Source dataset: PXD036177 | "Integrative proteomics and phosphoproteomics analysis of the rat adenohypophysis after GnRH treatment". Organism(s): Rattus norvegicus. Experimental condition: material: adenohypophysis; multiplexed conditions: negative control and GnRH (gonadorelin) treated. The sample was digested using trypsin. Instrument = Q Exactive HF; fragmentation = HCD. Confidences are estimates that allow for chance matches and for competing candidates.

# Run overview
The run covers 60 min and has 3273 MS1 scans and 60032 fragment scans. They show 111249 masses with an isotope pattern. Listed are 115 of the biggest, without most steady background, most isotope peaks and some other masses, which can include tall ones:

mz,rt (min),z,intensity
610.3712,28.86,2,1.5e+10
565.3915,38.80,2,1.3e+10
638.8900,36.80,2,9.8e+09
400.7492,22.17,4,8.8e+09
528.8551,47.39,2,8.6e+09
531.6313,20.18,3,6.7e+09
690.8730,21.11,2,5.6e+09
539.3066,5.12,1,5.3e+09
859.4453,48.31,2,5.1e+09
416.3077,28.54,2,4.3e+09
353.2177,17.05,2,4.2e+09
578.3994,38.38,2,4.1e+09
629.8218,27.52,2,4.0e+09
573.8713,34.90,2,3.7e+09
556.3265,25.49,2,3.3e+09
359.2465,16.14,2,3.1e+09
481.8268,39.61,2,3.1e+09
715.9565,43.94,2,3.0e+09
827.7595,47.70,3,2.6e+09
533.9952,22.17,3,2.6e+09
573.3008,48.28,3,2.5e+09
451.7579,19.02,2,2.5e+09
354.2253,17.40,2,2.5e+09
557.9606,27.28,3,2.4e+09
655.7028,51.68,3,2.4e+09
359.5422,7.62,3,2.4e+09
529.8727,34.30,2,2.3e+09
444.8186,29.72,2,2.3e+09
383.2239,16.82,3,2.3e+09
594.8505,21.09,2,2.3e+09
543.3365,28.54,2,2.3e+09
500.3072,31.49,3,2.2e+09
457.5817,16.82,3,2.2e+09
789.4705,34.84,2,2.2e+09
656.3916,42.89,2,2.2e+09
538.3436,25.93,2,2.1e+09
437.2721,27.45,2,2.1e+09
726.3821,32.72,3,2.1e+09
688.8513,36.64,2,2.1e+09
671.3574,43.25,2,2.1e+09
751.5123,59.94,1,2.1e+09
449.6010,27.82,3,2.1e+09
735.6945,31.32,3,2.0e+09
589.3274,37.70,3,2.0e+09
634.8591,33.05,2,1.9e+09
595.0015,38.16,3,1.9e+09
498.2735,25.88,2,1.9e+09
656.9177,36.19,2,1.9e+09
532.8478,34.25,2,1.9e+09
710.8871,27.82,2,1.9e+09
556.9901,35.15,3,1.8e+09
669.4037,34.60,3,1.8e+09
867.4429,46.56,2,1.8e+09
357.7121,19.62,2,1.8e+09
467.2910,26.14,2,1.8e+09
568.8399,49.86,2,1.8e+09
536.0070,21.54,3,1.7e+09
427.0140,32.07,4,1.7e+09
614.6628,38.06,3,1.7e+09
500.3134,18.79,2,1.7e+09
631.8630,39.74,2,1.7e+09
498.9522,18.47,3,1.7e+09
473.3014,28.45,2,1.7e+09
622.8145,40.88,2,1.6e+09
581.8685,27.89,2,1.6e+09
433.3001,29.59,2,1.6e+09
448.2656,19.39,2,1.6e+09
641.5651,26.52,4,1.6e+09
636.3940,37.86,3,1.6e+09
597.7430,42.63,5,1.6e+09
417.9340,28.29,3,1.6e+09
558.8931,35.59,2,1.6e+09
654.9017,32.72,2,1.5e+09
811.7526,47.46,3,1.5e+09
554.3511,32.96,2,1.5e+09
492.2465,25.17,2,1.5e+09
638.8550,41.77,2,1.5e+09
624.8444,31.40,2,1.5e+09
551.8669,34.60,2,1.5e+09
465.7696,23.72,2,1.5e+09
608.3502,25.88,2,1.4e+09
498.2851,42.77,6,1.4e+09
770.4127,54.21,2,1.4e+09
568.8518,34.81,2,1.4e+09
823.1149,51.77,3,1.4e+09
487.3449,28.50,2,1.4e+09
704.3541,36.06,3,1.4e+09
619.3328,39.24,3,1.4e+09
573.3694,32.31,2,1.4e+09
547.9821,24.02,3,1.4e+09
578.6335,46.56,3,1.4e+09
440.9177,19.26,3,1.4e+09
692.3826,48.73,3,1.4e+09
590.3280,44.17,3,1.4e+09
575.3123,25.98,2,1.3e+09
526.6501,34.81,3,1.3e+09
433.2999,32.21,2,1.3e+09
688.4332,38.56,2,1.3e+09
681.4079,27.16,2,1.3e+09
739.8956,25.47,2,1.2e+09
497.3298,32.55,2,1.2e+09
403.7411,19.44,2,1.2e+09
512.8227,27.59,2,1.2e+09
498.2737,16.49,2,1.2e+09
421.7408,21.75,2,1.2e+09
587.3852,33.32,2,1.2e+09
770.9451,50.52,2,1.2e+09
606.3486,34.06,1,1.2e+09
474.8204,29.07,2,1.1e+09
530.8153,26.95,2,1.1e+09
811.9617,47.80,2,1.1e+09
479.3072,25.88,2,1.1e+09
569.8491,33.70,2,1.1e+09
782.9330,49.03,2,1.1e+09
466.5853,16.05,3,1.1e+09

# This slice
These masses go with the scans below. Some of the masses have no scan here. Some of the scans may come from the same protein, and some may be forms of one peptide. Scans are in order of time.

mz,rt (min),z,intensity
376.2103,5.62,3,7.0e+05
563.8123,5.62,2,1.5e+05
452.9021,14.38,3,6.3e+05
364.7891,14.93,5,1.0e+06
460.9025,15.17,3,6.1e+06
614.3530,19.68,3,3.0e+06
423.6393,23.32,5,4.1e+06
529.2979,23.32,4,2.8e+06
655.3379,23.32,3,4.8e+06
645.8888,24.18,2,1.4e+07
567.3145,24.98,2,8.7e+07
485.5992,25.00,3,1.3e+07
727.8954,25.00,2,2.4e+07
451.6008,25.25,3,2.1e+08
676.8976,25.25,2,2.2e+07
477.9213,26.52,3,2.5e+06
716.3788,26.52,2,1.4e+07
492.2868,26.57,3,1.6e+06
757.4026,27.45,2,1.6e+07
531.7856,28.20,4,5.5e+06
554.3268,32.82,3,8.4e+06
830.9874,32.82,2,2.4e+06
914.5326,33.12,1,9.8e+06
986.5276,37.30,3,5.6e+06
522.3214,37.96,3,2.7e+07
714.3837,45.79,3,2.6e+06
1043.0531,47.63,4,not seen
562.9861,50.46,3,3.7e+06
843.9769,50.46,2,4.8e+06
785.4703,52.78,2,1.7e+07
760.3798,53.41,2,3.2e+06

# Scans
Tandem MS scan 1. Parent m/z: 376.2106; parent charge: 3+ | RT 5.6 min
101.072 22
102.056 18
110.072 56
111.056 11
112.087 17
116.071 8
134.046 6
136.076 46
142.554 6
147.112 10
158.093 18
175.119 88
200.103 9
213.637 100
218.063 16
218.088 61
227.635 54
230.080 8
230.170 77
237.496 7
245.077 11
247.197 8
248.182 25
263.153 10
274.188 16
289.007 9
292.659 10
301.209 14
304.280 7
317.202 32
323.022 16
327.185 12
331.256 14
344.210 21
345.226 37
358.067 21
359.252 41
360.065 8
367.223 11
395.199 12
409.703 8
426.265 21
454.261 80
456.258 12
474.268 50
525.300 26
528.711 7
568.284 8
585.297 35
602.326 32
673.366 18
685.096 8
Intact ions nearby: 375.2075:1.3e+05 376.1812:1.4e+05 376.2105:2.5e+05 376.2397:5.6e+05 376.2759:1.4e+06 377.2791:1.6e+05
Suggested sequence: [+229.1629]-SHAQEAVR
Probability correct: 99%
Protein: Dedicator of cyto-kinesis 3 (Dock3, F1M4N6)
What each peak is: y1 175.119 | y2 274.188 | y3 345.226 | y4 474.268 | y5 602.326 | y6 673.366 | b1 317.202 | b2 454.261 | b2^2 227.635 | b3 525.300 | b3^2 263.153 | b4^2 327.185 | y1-17 158.093 | y4-18 456.258 | y5-17 585.297 | y5-18^2 292.659 | a2 426.265 | internal AQ 200.103 | imm(Q) 101.072 | imm(E) 102.056 | imm(H) 110.072 | imm(R-17) 112.087 | whole tag 230.170

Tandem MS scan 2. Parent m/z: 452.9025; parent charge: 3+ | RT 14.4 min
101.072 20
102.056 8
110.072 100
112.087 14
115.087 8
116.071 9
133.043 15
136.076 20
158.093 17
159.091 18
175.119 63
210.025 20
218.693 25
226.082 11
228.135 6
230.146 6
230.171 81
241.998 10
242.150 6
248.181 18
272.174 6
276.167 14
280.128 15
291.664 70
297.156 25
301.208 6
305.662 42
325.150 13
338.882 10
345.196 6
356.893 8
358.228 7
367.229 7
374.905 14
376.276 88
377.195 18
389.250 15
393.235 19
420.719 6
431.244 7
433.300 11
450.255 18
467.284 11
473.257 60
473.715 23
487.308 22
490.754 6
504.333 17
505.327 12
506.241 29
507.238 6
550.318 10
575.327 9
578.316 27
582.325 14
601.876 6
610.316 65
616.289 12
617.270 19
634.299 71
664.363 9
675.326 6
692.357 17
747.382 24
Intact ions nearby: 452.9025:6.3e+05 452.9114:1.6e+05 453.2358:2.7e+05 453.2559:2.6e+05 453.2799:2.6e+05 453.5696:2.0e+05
Suggested sequence: [+229.1629]-QDHIQEAMR
Probability correct: 99%
Protein: Dedicator of cyto-kinesis 3 (Dock3, F1M4N6)
What each peak is: y1 175.119 | y3 377.195 | y4 506.241 | y5 634.299 | y6 747.382 | b1 358.228 | b2 473.257 | b3 610.316 | b3^2 305.662 | b6^2 490.754 | y1-17 158.093 | y5-18 616.289 | y5-17 617.270 | a3 582.325 | imm(Q) 101.072 | imm(E) 102.056 | imm(H) 110.072 | imm(R-17) 112.087 | whole tag 230.171

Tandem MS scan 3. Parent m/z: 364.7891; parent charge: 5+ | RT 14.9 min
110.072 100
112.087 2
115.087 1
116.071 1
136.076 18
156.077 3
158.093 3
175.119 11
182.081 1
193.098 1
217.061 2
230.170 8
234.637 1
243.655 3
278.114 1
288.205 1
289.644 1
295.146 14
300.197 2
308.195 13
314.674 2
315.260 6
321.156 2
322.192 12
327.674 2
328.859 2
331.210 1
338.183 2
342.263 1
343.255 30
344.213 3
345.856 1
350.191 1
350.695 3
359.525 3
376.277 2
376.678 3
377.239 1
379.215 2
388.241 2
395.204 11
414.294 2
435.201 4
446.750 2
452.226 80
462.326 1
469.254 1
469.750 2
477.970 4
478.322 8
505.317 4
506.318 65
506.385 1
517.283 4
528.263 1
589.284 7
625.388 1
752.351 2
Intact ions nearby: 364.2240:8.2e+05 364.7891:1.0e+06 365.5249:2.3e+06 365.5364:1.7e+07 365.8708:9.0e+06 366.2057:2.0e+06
Suggested sequence: unassigned

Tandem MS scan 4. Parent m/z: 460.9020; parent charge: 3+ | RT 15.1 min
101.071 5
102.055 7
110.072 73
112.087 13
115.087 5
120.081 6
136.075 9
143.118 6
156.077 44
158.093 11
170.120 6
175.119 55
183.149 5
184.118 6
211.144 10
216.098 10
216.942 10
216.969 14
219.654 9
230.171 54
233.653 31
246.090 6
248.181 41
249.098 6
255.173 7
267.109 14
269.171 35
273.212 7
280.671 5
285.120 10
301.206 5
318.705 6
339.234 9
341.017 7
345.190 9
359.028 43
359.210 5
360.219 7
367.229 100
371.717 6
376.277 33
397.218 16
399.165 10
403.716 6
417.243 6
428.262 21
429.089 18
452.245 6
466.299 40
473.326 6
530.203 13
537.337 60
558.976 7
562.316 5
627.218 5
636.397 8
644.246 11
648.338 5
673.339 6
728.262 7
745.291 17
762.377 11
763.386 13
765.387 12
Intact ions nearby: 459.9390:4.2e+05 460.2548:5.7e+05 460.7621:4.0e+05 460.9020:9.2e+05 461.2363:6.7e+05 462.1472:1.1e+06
Suggested sequence: [+229.1629]-HVAVTNMNEH
Probability correct: 99%
Protein: Kinesin-1 heavy chain (Kif5b, Q2PQA9) (or a close relative)
What each peak is: y1 156.077 | y2 285.120 | y3 399.165 | y4 530.203 | y5 644.246 | y6 745.291 | b1 367.229 | b1^2 184.118 | b2 466.299 | b2^2 233.653 | b3 537.337 | b3^2 269.171 | b4 636.397 | b4^2 318.705 | y2-18 267.109 | y5-17 627.218 | y6-17 728.262 | b6-18^2 417.243 | a1 339.234 | internal TN 216.098 | internal NM 246.090 | imm(E) 102.055 | imm(H) 110.072 | whole tag 230.171

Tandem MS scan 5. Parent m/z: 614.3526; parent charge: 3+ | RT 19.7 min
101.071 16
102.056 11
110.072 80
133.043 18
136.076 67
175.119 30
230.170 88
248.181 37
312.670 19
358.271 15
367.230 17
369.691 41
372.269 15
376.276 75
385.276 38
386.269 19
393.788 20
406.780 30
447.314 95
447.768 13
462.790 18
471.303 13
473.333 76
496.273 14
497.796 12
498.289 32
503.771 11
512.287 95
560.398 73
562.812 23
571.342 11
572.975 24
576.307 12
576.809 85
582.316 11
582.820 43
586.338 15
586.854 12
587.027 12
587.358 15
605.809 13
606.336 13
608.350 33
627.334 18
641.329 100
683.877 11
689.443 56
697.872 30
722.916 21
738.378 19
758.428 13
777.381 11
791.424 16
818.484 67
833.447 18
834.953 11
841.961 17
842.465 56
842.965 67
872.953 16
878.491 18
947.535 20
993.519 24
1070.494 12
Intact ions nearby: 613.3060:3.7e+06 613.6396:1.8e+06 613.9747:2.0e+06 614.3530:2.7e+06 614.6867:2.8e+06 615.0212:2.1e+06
Suggested sequence: [+229.1629]-RK[+229.1629]C[+47.9847]EEEIAK[+229.1629]
Probability correct: 90%
Protein: Kinesin-1 heavy chain (Kif5b, Q2PQA9)
What each peak is: y1 376.276 | y2 447.314 | y3 560.398 | y4 689.443 | y5 818.484 | y6 947.535 | b1 386.269 | b2^2 372.269 | b3^2 447.768 | b4^2 512.287 | b5^2 576.809 | b6^2 641.329 | b7^2 697.872 | b4-17^2 503.771 | precursor-18^3 608.350 | imm(E) 102.056 | whole tag 230.170

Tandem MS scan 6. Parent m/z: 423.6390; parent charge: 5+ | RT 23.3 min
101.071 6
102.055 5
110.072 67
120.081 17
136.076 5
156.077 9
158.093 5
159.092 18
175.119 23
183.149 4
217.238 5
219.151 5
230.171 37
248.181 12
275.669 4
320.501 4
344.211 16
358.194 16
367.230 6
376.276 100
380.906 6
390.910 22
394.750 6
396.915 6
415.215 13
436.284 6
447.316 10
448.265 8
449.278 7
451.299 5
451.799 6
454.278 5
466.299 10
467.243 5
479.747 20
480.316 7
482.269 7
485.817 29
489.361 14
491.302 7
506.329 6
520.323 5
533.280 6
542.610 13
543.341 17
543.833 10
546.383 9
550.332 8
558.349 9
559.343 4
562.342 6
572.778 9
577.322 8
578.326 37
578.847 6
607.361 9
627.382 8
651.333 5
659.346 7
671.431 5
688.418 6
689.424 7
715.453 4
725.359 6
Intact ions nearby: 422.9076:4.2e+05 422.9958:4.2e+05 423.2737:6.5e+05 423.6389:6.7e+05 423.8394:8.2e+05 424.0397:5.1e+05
Suggested sequence: [+229.1629]-NPHHWGADVRPEIK[+229.1629]
Probability correct: 99%
Protein: Stearoyl-CoA desaturase 2 (Scd2, Q6P7B9)
What each peak is: y1 376.276 | y2 489.361 | y4 715.453 | y5^2 436.284 | y6^2 485.817 | y8^2 578.847 | y9^2 607.361 | b1 344.211 | b3 578.326 | b4^2 358.194 | b6^2 479.747 | b8^2 572.778 | b9^3 415.215 | b10^3 467.243 | b12^3 542.610 | a3 550.332 | internal VRPE 482.269 | imm(E) 102.055 | imm(H) 110.072 | imm(W) 159.092 | whole tag 230.171

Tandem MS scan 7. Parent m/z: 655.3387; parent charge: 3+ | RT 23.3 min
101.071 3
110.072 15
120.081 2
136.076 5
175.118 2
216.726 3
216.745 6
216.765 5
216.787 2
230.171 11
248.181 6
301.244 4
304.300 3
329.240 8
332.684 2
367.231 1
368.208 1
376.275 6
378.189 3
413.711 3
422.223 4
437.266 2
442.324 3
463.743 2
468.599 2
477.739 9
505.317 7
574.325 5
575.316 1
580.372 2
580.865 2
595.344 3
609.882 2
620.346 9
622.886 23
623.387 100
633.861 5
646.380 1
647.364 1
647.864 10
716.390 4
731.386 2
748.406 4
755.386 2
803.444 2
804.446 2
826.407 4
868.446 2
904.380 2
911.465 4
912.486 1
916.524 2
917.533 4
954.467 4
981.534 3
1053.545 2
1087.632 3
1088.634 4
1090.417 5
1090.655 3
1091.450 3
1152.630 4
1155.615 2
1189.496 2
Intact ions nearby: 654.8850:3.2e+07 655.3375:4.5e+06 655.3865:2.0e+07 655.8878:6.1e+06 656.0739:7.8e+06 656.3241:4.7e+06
Suggested sequence: [+229.1629]-HIDC[+57.0215]AQVYQN[+0.9840]EK[+229.1629]
Probability correct: 99%
Protein: Aldo-keto reductase family 1 member B1 (Akr1b1, P07943)
What each peak is: y1 376.275 | y2 505.317 | y3 620.346 | y4 748.406 | y5 911.465 | b1 367.231 | b3 595.344 | b4^2 378.189 | b5 826.407 | b5^2 413.711 | b6 954.467 | b6^2 477.739 | b7 1053.545 | y4-17 731.386 | imm(Q) 101.071 | imm(H) 110.072 | imm(Y) 136.076 | whole tag 230.171

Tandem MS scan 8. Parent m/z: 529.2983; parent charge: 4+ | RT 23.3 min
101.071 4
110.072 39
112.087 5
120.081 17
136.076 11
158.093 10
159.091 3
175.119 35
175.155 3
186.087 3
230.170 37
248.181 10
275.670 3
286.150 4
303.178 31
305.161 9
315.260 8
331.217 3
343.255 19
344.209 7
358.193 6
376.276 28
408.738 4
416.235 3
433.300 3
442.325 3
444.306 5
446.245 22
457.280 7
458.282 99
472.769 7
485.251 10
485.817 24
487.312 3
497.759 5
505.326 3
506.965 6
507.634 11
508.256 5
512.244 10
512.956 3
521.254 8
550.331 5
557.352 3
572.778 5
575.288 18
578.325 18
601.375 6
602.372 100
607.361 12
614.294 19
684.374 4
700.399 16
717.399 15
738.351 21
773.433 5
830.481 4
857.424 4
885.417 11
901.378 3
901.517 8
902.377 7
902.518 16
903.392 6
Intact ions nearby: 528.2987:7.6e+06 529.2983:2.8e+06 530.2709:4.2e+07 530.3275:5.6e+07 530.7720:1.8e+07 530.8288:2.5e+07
The same neutral mass as scan 6, at another charge and at about the same time. Recurring here: scan 6's b3, b4^2, b8^2, y1, y6^2 and y9^2.
Suggested sequence: [+229.1629]-NPHHWGADVRPEIK[+229.1629]
Probability correct: 90%
Protein: Stearoyl-CoA desaturase 2 (Scd2, Q6P7B9)
What each peak is: y1 376.276 | y6^2 485.817 | y9^2 607.361 | y10^2 700.399 | y11^3 512.956 | b3 578.325 | b4^2 358.193 | b8^2 572.778 | y3-17 601.375 | a3 550.331 | imm(H) 110.072 | imm(R-17) 112.087 | imm(W) 159.091 | whole tag 230.170

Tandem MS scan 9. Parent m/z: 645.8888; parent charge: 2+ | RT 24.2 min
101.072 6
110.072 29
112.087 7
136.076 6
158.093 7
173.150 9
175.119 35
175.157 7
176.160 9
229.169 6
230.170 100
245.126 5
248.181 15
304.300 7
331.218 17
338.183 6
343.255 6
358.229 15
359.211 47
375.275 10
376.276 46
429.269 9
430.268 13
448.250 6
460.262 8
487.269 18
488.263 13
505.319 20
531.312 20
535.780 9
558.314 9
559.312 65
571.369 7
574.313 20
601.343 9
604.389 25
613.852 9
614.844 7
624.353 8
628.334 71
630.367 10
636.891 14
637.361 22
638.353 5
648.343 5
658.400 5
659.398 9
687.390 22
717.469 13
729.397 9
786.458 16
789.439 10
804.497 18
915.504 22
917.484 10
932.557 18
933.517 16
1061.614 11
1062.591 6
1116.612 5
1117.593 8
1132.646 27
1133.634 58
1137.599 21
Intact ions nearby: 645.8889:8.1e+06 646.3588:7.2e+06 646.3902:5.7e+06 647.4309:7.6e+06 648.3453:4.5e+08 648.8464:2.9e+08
Suggested sequence: [+229.1629]-EQSIVEK[+229.1629]
Probability correct: 99%
Protein: mRNA m(6)A methyltransferase (Mettl3, Q4V8G6)
What each peak is: y1 376.276 | y2 505.319 | y3 604.389 | y4 717.469 | y5 804.497 | y6 932.557 | b1 359.211 | b2 487.269 | b3 574.313 | b4 687.390 | b5 786.458 | b6 915.504 | a1 331.218 | a4 659.398 | precursor-18^2 636.891 | precursor-17^2 637.361 | imm(Q) 101.072 | whole tag 230.170

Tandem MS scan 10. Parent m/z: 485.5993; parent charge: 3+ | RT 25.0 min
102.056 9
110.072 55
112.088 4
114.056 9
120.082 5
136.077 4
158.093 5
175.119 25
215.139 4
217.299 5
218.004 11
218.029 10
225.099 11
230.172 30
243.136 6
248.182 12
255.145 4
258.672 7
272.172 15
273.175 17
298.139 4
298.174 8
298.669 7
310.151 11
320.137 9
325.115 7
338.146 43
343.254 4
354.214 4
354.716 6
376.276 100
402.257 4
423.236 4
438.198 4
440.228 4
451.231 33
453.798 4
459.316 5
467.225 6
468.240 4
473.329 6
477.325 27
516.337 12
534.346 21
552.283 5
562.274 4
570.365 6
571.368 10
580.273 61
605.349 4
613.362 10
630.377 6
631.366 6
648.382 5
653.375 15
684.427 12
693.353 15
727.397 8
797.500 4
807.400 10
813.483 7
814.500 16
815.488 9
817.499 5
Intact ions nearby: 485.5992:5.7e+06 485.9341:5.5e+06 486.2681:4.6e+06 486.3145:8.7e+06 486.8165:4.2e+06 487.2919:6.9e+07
Suggested sequence: [+42.0106]-ASHLELNNGTK[+229.1629]
Probability correct: 99%
Protein: Aldo-keto reductase family 1 member B1 (Akr1b1, P07943)
What each peak is: y1 376.276 | y2 477.325 | y3 534.346 | b1 114.056 | b3 338.146 | b4 451.231 | b5 580.273 | b6 693.353 | b7 807.400 | y2-18 459.316 | y3-18 516.337 | y3-18^2 258.672 | y4-18 630.377 | y4-17 631.366 | b3-18 320.137 | a3 310.151 | a4 423.236 | a5 552.283 | internal LE-28 215.139 | internal SH 225.099 | internal LE 243.136 | internal SHLE 467.225 | imm(E) 102.056 | imm(H) 110.072 | whole tag 230.172

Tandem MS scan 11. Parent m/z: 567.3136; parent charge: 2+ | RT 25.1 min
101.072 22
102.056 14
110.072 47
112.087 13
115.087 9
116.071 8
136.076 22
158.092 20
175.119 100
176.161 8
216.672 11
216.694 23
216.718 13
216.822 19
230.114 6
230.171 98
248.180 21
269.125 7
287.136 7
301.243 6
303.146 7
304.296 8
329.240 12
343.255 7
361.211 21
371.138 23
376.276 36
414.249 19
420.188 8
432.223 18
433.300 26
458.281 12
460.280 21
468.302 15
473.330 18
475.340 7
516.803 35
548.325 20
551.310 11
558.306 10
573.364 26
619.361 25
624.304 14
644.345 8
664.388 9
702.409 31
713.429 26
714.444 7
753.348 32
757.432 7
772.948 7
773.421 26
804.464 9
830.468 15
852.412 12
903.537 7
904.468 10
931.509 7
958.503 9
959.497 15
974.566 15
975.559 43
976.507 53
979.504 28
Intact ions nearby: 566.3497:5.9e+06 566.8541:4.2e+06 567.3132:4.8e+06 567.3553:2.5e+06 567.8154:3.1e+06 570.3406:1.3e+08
Suggested sequence: [+229.1629]-MVLEQER
Probability correct: 98%
Protein: Kinesin-1 heavy chain (Kif5b, Q2PQA9)
What each peak is: y1 175.119 | y3 432.223 | y6 773.421 | b1 361.211 | b2 460.280 | b3 573.364 | b4 702.409 | b5 830.468 | b6 959.497 | y1-17 158.092 | y2-17 287.136 | a6 931.509 | precursor-18^2 558.306 | imm(Q) 101.072 | imm(E) 102.056 | imm(R-17) 112.087 | whole tag 230.171

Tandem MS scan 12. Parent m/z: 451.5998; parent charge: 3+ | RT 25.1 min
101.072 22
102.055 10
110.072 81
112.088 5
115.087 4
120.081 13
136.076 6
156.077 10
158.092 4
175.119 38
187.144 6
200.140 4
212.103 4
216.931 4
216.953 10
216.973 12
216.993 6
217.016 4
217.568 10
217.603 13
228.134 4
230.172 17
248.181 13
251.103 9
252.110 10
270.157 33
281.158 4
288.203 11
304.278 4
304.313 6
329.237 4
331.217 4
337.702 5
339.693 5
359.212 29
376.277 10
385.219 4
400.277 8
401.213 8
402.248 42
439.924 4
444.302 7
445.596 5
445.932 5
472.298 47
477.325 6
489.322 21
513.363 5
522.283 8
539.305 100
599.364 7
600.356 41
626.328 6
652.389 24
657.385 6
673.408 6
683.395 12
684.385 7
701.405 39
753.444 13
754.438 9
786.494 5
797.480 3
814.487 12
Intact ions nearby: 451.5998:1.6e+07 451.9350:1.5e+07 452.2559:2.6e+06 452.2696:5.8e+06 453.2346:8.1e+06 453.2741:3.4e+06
Suggested sequence: [+229.1629]-ELQTLHNLR
Probability correct: 99%
Protein: Kinesin-1 heavy chain (Kif5b, Q2PQA9) (or a close relative)
What each peak is: y1 175.119 | y2 288.203 | y3 402.248 | y4 539.305 | y4^2 270.157 | y5 652.389 | y6 753.444 | b1 359.212 | b2 472.298 | b3 600.356 | b4 701.405 | b5 814.487 | y1-17 158.092 | y3-17 385.219 | y4-17 522.283 | b4-18 683.395 | a1 331.217 | a2 444.302 | a4 673.408 | a5 786.494 | precursor-18^3 445.596 | internal NL-28 200.140 | internal NL 228.134 | internal HN 252.110 | imm(Q) 101.072 | imm(E) 102.055 | imm(H) 110.072 | imm(R-17) 112.088 | whole tag 230.172 | precursor-18^3 13C 445.932

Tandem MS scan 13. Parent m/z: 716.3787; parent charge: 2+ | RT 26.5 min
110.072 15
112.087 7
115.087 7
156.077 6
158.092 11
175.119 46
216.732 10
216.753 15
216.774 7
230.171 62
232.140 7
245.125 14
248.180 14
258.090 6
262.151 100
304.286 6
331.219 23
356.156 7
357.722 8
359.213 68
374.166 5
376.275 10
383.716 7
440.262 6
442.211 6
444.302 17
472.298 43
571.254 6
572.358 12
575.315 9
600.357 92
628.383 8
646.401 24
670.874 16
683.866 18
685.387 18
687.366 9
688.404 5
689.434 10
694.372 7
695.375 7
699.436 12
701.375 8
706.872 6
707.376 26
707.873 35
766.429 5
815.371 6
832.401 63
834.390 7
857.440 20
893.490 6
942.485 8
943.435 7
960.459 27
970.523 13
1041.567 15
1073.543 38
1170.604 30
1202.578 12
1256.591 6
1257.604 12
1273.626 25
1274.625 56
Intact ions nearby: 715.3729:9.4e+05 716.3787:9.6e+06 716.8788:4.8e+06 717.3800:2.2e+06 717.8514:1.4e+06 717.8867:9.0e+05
Suggested sequence: [+229.1629]-EIQPC[+57.0215]LAESR
Probability correct: 99%
Protein: E3 ubiquitin-protein ligase BRE1B (Rnf40, Q8CJB9)
What each peak is: y1 175.119 | y2 262.151 | y5 575.315 | y7 832.401 | y8 960.459 | y9 1073.543 | b1 359.213 | b2 472.298 | b3 600.357 | b5 857.440 | b6 970.523 | b7 1041.567 | b8 1170.604 | y1-17 158.092 | y2-17 245.125 | y3-17 374.166 | y7-17 815.371 | y8-17 943.435 | a1 331.219 | a2 444.302 | a3 572.358 | precursor-18^2 707.376 | internal PC[+57.0215] 258.090 | internal PC[+57.0215]LA 442.211 | internal PC[+57.0215]LAE 571.254 | imm(R-17) 112.087 | whole tag 230.171 | precursor-18^2 13C 707.873

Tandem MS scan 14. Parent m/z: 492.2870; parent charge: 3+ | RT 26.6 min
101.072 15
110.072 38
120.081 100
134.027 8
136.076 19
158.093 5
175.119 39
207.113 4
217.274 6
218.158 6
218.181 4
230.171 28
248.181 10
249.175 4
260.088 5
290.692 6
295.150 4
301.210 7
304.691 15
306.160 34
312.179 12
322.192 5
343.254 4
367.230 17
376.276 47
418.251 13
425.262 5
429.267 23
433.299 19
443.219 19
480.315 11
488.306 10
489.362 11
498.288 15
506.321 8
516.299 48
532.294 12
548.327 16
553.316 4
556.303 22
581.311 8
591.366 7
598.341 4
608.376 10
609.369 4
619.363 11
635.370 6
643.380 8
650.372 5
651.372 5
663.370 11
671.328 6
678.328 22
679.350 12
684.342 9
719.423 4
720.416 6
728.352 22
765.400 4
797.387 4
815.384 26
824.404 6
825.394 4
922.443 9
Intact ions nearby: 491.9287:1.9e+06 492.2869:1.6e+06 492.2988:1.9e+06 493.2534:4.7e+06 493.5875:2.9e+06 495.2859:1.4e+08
Suggested sequence: [+229.1629]-HIQFTADGK[+229.1629]
Probability correct: 99%
Protein: Apoptotic protease-activating factor 1 (Apaf1, Q9EPV5)
What each peak is: y1 376.276 | y2 433.299 | y3 548.327 | y4 619.363 | y5 720.416 | b1 367.230 | b2 480.315 | b3 608.376 | b3^2 304.691 | imm(Q) 101.072 | imm(H) 110.072 | imm(F) 120.081 | whole tag 230.171

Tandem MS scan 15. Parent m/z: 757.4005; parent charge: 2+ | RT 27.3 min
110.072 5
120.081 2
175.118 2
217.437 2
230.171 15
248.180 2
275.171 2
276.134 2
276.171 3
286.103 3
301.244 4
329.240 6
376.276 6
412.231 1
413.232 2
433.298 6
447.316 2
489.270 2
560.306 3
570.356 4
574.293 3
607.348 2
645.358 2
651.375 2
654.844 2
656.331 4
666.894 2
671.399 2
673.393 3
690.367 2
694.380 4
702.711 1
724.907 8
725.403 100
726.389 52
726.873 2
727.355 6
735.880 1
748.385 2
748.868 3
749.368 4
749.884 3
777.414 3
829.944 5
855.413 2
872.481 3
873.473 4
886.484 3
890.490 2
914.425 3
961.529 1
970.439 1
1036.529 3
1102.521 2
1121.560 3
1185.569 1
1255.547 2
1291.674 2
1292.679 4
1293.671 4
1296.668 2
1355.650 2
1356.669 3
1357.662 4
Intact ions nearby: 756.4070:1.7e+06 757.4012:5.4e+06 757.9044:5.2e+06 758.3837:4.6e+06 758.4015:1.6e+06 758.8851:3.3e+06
Suggested sequence: [+229.1629]-VC[+57.0215]ALM[+15.9949]SC[+57.0215]AK[+229.1629]
Probability correct: 90%
Protein: Aldo-keto reductase family 1 member B1 (Akr1b1, P07943)
What each peak is: y1 376.276 | y2 447.316 | y3 607.348 | y4 694.380 | y8 1185.569 | b1 329.240 | b2 489.270 | b3 560.306 | b4 673.393 | y5-64 777.414 | a1 301.244 | precursor-64^2 725.403 | whole tag 230.171

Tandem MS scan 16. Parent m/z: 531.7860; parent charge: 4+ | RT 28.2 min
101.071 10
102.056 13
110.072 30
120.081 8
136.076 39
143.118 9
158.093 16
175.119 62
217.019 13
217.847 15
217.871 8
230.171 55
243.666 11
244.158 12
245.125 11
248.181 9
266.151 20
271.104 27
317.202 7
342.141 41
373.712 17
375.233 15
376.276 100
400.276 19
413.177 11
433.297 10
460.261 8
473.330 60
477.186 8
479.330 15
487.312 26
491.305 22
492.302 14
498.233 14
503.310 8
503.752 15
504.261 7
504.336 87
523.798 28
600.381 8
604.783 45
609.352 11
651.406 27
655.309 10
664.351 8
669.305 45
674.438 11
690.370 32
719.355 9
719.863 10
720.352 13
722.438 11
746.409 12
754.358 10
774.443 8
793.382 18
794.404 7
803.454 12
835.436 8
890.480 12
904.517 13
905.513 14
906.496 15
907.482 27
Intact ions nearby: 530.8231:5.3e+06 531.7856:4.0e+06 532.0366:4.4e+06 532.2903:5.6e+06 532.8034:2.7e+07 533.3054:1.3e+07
Suggested sequence: [+229.1629]-HIEHMESDELGLQK[+229.1629]
Probability correct: 99%
Protein: E3 ubiquitin-protein ligase BRE1B (Rnf40, Q8CJB9)
What each peak is: y1 376.276 | y2 504.336 | y4 674.438 | b3 609.352 | b4 746.409 | b4^2 373.712 | b6^2 503.752 | b8^2 604.783 | b9^2 669.305 | b11^2 754.358 | y2-17 487.312 | y2-17^2 244.158 | imm(Q) 101.071 | imm(E) 102.056 | imm(H) 110.072 | whole tag 230.171

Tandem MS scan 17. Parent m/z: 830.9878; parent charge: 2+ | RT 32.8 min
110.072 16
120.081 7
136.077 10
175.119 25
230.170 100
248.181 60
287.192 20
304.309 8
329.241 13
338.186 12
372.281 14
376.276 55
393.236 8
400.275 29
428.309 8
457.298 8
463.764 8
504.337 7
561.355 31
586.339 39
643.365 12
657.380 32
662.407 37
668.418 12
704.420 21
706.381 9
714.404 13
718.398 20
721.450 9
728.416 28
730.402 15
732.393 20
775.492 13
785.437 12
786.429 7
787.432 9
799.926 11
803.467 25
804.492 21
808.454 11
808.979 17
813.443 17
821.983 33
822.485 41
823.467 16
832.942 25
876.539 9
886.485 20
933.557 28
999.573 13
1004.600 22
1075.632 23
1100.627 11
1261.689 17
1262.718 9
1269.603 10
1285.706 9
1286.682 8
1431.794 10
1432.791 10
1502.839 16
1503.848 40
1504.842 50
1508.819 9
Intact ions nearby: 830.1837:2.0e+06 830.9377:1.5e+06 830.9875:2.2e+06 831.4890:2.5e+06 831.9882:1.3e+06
Suggested sequence: [+229.1629]-GLGEAAGTITGQK[+229.1629]
Probability correct: 99%
Protein: mRNA m(6)A methyltransferase (Mettl3, Q4V8G6)
What each peak is: y1 376.276 | y2 504.337 | y3 561.355 | y4 662.407 | y5 775.492 | y6 876.539 | y7 933.557 | y8 1004.600 | y9 1075.632 | y11 1261.689 | b1 287.192 | b2 400.275 | b3 457.298 | b4 586.339 | b5 657.380 | b6 728.416 | b7 785.437 | b8 886.485 | b9 999.573 | b10 1100.627 | b12 1285.706 | a2 372.281 | precursor-18^2 821.983 | precursor-17^2 822.485 | whole tag 230.170

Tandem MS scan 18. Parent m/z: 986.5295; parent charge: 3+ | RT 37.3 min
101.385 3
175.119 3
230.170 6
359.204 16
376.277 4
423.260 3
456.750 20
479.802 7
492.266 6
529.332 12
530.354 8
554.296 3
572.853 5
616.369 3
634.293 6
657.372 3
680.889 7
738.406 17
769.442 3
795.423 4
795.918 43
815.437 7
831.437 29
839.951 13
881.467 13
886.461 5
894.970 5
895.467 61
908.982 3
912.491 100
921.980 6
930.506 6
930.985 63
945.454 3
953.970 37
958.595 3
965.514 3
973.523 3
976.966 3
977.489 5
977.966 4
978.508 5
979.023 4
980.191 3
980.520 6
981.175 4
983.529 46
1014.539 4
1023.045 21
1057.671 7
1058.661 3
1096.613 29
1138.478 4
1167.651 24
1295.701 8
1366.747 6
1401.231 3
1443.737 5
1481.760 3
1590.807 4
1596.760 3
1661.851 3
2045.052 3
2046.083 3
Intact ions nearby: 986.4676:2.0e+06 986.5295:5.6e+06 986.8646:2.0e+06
Suggested sequence: [+229.1629]-K[+229.1629]EELVSSEDDAQALAPGTQGLPSR isolated at M+1
Probability correct: 99%
Protein: E3 ubiquitin-protein ligase BRE1B (Rnf40, Q8CJB9)
What each peak is: y1 175.119 | y3 359.204 | y6 657.372 | y8 815.437 | y9 912.491 | y9^2 456.750 | y10 983.529 | y10^2 492.266 | y11 1096.613 | y12 1167.651 | y13 1295.701 | y14 1366.747 | y15 1481.760 | b3^2 423.260 | b4 958.595 | b4^2 479.802 | b5 1057.671 | b5^2 529.332 | b6^2 572.853 | b7^2 616.369 | b8^2 680.889 | b9^2 738.406 | b10^2 795.918 | b11 1661.851 | b11^2 831.437 | b12^2 895.467 | b13^2 930.985 | b15^2 1023.045 | y10-18 965.514 | b12-18^2 886.461 | b13-18^2 921.980 | b14-18^2 978.508 | b14-17^2 979.023 | b15-17^2 1014.539 | precursor-18^3 980.191 | precursor-17^3 980.520 | internal PGTQGL 554.296 | whole tag 230.170

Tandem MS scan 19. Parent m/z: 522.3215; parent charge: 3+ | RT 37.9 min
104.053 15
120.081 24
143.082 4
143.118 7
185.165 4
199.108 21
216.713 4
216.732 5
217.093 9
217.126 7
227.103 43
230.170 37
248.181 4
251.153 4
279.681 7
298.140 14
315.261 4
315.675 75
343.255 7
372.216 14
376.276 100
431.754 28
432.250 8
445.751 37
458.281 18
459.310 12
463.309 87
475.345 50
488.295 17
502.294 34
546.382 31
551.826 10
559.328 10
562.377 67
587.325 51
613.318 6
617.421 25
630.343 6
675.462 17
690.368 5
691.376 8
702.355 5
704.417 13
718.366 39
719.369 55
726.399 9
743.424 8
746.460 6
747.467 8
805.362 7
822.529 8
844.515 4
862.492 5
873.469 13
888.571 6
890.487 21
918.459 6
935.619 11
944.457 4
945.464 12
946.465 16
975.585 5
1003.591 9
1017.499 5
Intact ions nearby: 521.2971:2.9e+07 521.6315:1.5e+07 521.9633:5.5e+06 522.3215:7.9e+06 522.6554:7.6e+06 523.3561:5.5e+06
Suggested sequence: [+229.1629]-RDELFIVSK[+229.1629]
Probability correct: 65%
Could also be: [+229.1629]-REDLFIVSK[+229.1629] [15%]; [+229.1629]-RQ[+0.9840]DLFIVSK[+229.1629] [5%]
What each peak is (first sequence): y1 376.276 | y2 463.309 | y3 562.377 | y4 675.462 | y5 822.529 | y6 935.619 | b2^2 251.153 | b3 630.343 | b3^2 315.675 | b4 743.424 | b4^2 372.216 | b5 890.487 | b5^2 445.751 | b6^2 502.294 | b7^2 551.826 | y6-18^2 459.310 | b3-17 613.318 | b4-17 726.399 | b5-17 873.469 | imm(F) 120.081 | whole tag 230.170

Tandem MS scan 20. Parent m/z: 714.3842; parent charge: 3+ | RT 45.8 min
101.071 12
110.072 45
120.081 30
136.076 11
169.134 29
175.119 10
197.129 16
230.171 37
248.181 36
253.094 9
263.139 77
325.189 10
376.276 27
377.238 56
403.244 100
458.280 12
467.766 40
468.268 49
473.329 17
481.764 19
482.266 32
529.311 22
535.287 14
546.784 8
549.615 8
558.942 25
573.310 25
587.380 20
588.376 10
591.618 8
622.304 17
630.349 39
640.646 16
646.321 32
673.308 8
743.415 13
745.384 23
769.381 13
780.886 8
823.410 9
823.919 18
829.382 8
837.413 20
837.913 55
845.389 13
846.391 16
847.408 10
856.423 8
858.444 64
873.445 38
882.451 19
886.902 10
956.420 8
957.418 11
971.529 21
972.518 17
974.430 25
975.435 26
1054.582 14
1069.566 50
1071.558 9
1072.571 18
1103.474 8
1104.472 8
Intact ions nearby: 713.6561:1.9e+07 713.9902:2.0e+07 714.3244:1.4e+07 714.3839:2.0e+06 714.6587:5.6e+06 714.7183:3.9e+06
Suggested sequence: [+229.1629]-DLN[+0.9840]GIDLTPVQDTPVASR
Probability correct: 99%
Protein: Axin interactor, dorsalization-associated protein (Aida, B1WBV1)
What each peak is: y1 175.119 | y5 529.311 | y7 745.384 | y8 873.445 | y9 972.518 | y10 1069.566 | y10^2 535.287 | b2 458.280 | b3 573.310 | b5 743.415 | b6 858.444 | b7 971.529 | b8 1072.571 | y8-17 856.423 | internal PVQ 325.189 | imm(Q) 101.071 | whole tag 230.171

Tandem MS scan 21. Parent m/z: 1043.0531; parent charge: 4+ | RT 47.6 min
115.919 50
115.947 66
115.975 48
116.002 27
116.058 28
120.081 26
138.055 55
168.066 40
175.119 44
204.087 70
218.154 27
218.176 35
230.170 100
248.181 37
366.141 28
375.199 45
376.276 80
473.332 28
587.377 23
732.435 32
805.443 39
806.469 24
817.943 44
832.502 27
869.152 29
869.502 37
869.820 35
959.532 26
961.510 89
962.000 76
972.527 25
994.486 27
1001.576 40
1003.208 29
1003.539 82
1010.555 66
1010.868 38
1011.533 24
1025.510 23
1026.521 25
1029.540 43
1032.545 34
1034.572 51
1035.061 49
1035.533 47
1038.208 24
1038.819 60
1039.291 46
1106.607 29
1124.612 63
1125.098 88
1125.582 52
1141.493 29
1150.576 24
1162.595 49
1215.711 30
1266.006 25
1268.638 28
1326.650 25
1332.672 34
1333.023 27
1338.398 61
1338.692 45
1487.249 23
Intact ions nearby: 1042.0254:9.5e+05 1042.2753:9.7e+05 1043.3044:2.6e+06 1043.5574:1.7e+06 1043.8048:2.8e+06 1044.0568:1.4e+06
Suggested sequence: [+229.1629]-ANLEAFTADK[+229.1629]DVAITNDK[+229.1629]PAAAIGMAGSFTDAER
Probability correct: 90%
Protein: Kinesin-1 heavy chain (Kif5b, Q2PQA9)
What each peak is: y1 175.119 | y3 375.199 | y11 1141.493 | y17^2 961.510 | y25^3 1003.208 | b9 1162.595 | b11^2 817.943 | b14^2 959.532 | b17^2 1124.612 | b18^3 869.152 | imm(F) 120.081 | whole tag 230.170 | y25^3 13C 1003.539

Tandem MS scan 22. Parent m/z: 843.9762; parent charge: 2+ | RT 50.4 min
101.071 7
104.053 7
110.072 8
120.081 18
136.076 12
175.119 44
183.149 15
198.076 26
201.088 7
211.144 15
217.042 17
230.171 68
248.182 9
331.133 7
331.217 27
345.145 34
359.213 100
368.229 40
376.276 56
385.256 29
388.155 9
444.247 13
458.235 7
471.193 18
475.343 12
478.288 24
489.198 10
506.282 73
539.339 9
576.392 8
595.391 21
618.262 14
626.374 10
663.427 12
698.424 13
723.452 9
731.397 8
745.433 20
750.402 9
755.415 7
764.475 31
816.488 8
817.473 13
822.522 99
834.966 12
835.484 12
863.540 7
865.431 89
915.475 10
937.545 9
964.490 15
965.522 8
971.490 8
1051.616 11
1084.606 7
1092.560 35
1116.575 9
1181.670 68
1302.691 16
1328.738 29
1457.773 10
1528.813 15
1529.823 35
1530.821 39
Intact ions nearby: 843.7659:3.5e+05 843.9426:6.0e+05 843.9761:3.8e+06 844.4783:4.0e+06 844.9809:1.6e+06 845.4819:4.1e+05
Suggested sequence: [+229.1629]-EFPFDVQPIPLR
Probability correct: 99%
Protein: Axin interactor, dorsalization-associated protein (Aida, B1WBV1)
What each peak is: y1 175.119 | y3 385.256 | y5 595.391 | y6 723.452 | y7 822.522 | y8 937.545 | y9 1084.606 | y10 1181.670 | y11 1328.738 | b1 359.213 | b2 506.282 | b4 750.402 | b5 865.431 | b6 964.490 | b7 1092.560 | b9 1302.691 | y3-17 368.229 | a1 331.217 | a2 478.288 | precursor-18^2 834.966 | internal PI-28 183.149 | internal PI 211.144 | imm(Q) 101.071 | imm(F) 120.081 | whole tag 230.171

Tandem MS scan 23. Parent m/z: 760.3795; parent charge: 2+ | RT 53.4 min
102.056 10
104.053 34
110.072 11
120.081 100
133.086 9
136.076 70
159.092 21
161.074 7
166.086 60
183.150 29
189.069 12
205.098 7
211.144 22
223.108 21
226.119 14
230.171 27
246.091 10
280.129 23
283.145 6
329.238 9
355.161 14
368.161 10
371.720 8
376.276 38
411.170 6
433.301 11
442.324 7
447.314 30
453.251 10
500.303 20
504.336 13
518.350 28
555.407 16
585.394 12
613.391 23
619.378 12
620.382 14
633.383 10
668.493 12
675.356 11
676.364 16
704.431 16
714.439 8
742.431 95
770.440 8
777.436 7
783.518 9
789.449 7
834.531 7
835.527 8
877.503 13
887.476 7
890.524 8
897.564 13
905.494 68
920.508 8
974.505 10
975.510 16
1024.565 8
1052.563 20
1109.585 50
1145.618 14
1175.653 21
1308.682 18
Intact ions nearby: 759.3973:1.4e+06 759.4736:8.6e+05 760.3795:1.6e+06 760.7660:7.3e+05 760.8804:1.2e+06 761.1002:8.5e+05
Suggested sequence: [+229.1629]-VGNIEYFGMGGF
Probability correct: 99%
Protein: Sodium/potassium-transporting ATPase subunit beta-1 (Atp1b1, P07340)
What each peak is: y1 166.086 | y2 223.108 | y3 280.129 | y4 411.170 | b1 329.238 | b3 500.303 | b4 613.391 | b5 742.431 | b6 905.494 | b7 1052.563 | b8 1109.585 | y2-18 205.098 | b6-18 887.476 | a4 585.394 | a5 714.439 | a6 877.503 | a7 1024.565 | internal GM-28 161.074 | internal GM 189.069 | internal GMG 246.091 | internal YFG 368.161 | imm(E) 102.056 | imm(M) 104.053 | imm(F) 120.081 | imm(Y) 136.076 | whole tag 230.171

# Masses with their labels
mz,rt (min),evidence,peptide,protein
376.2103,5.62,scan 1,[+229.1629]-SHAQEAVR,Dock3
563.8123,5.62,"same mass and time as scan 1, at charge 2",[+229.1629]-SHAQEAVR,Dock3
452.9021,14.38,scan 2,[+229.1629]-QDHIQEAMR,Dock3
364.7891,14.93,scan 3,no label,-
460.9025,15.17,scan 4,[+229.1629]-HVAVTNMNEH,Kif5b (or a close relative)
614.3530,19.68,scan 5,[+229.1629]-RK[+229.1629]C[+47.9847]EEEIAK[+229.1629],Kif5b
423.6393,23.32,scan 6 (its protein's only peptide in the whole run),[+229.1629]-NPHHWGADVRPEIK[+229.1629],Scd2 (rests on one peptide)
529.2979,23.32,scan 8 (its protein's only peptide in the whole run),[+229.1629]-NPHHWGADVRPEIK[+229.1629],Scd2 (rests on one peptide)
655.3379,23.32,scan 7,[+229.1629]-HIDC[+57.0215]AQVYQN[+0.9840]EK[+229.1629],Akr1b1
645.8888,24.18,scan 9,[+229.1629]-EQSIVEK[+229.1629],Mettl3
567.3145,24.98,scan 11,[+229.1629]-MVLEQER,Kif5b
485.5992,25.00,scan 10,[+42.0106]-ASHLELNNGTK[+229.1629],Akr1b1
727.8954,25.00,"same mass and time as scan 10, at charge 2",[+42.0106]-ASHLELNNGTK[+229.1629],Akr1b1
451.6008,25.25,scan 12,[+229.1629]-ELQTLHNLR,Kif5b (or a close relative)
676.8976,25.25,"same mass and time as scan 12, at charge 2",[+229.1629]-ELQTLHNLR,Kif5b (or a close relative)
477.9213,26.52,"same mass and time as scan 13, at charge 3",[+229.1629]-EIQPC[+57.0215]LAESR,Rnf40
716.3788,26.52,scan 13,[+229.1629]-EIQPC[+57.0215]LAESR,Rnf40
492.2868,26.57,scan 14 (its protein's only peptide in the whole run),[+229.1629]-HIQFTADGK[+229.1629],Apaf1 (rests on one peptide)
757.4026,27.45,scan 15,[+229.1629]-VC[+57.0215]ALM[+15.9949]SC[+57.0215]AK[+229.1629],Akr1b1
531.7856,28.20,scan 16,[+229.1629]-HIEHMESDELGLQK[+229.1629],Rnf40
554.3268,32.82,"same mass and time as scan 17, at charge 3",[+229.1629]-GLGEAAGTITGQK[+229.1629],Mettl3
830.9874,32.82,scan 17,[+229.1629]-GLGEAAGTITGQK[+229.1629],Mettl3
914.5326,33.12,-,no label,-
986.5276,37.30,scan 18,[+229.1629]-K[+229.1629]EELVSSEDDAQALAPGTQGLPSR isolated at M+1,Rnf40
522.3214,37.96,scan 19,[+229.1629]-RDELFIVSK[+229.1629] (uncertain),-
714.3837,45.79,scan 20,[+229.1629]-DLN[+0.9840]GIDLTPVQDTPVASR,Aida
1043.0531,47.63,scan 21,[+229.1629]-ANLEAFTADK[+229.1629]DVAITNDK[+229.1629]PAAAIGMAGSFTDAER,Kif5b
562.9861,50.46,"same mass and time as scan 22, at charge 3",[+229.1629]-EFPFDVQPIPLR,Aida
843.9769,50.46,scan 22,[+229.1629]-EFPFDVQPIPLR,Aida
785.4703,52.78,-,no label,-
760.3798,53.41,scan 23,[+229.1629]-VGNIEYFGMGGF,Atp1b1

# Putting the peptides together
- Scans 1 and 2: 2 peptides of Dedicator of cyto-kinesis 3 (Dock3, F1M4N6). These scans cover residues 720-728 and 922-929 of its 2071 residues.
- Scans 4, 5, 11, 12 and 21: 5 peptides of Kinesin-1 heavy chain (Kif5b, Q2PQA9). These scans cover residues 191-200, 385-427, 740-746 and 792-800 of its 963 residues. 2 of the peptides could also come from a close relative.
- Scans 7, 10 and 15: 3 peptides of Aldo-keto reductase family 1 member B1 (Akr1b1, P07943). These scans cover residues 2-12, 42-53 and 298-306 of its 316 residues.
- Scans 9 and 17: 2 peptides of mRNA m(6)A methyltransferase (Mettl3, Q4V8G6). These scans cover residues 165-177 and 257-263 of its 580 residues.
- Scans 13, 16 and 18: 3 peptides of E3 ubiquitin-protein ligase BRE1B (Rnf40, Q8CJB9). These scans cover residues 427-440, 580-603 and 887-896 of its 1002 residues.
- Scans 20 and 22: 2 peptides of Axin interactor, dorsalization-associated protein (Aida, B1WBV1). These scans cover residues 107-118 and 194-211 of its 305 residues.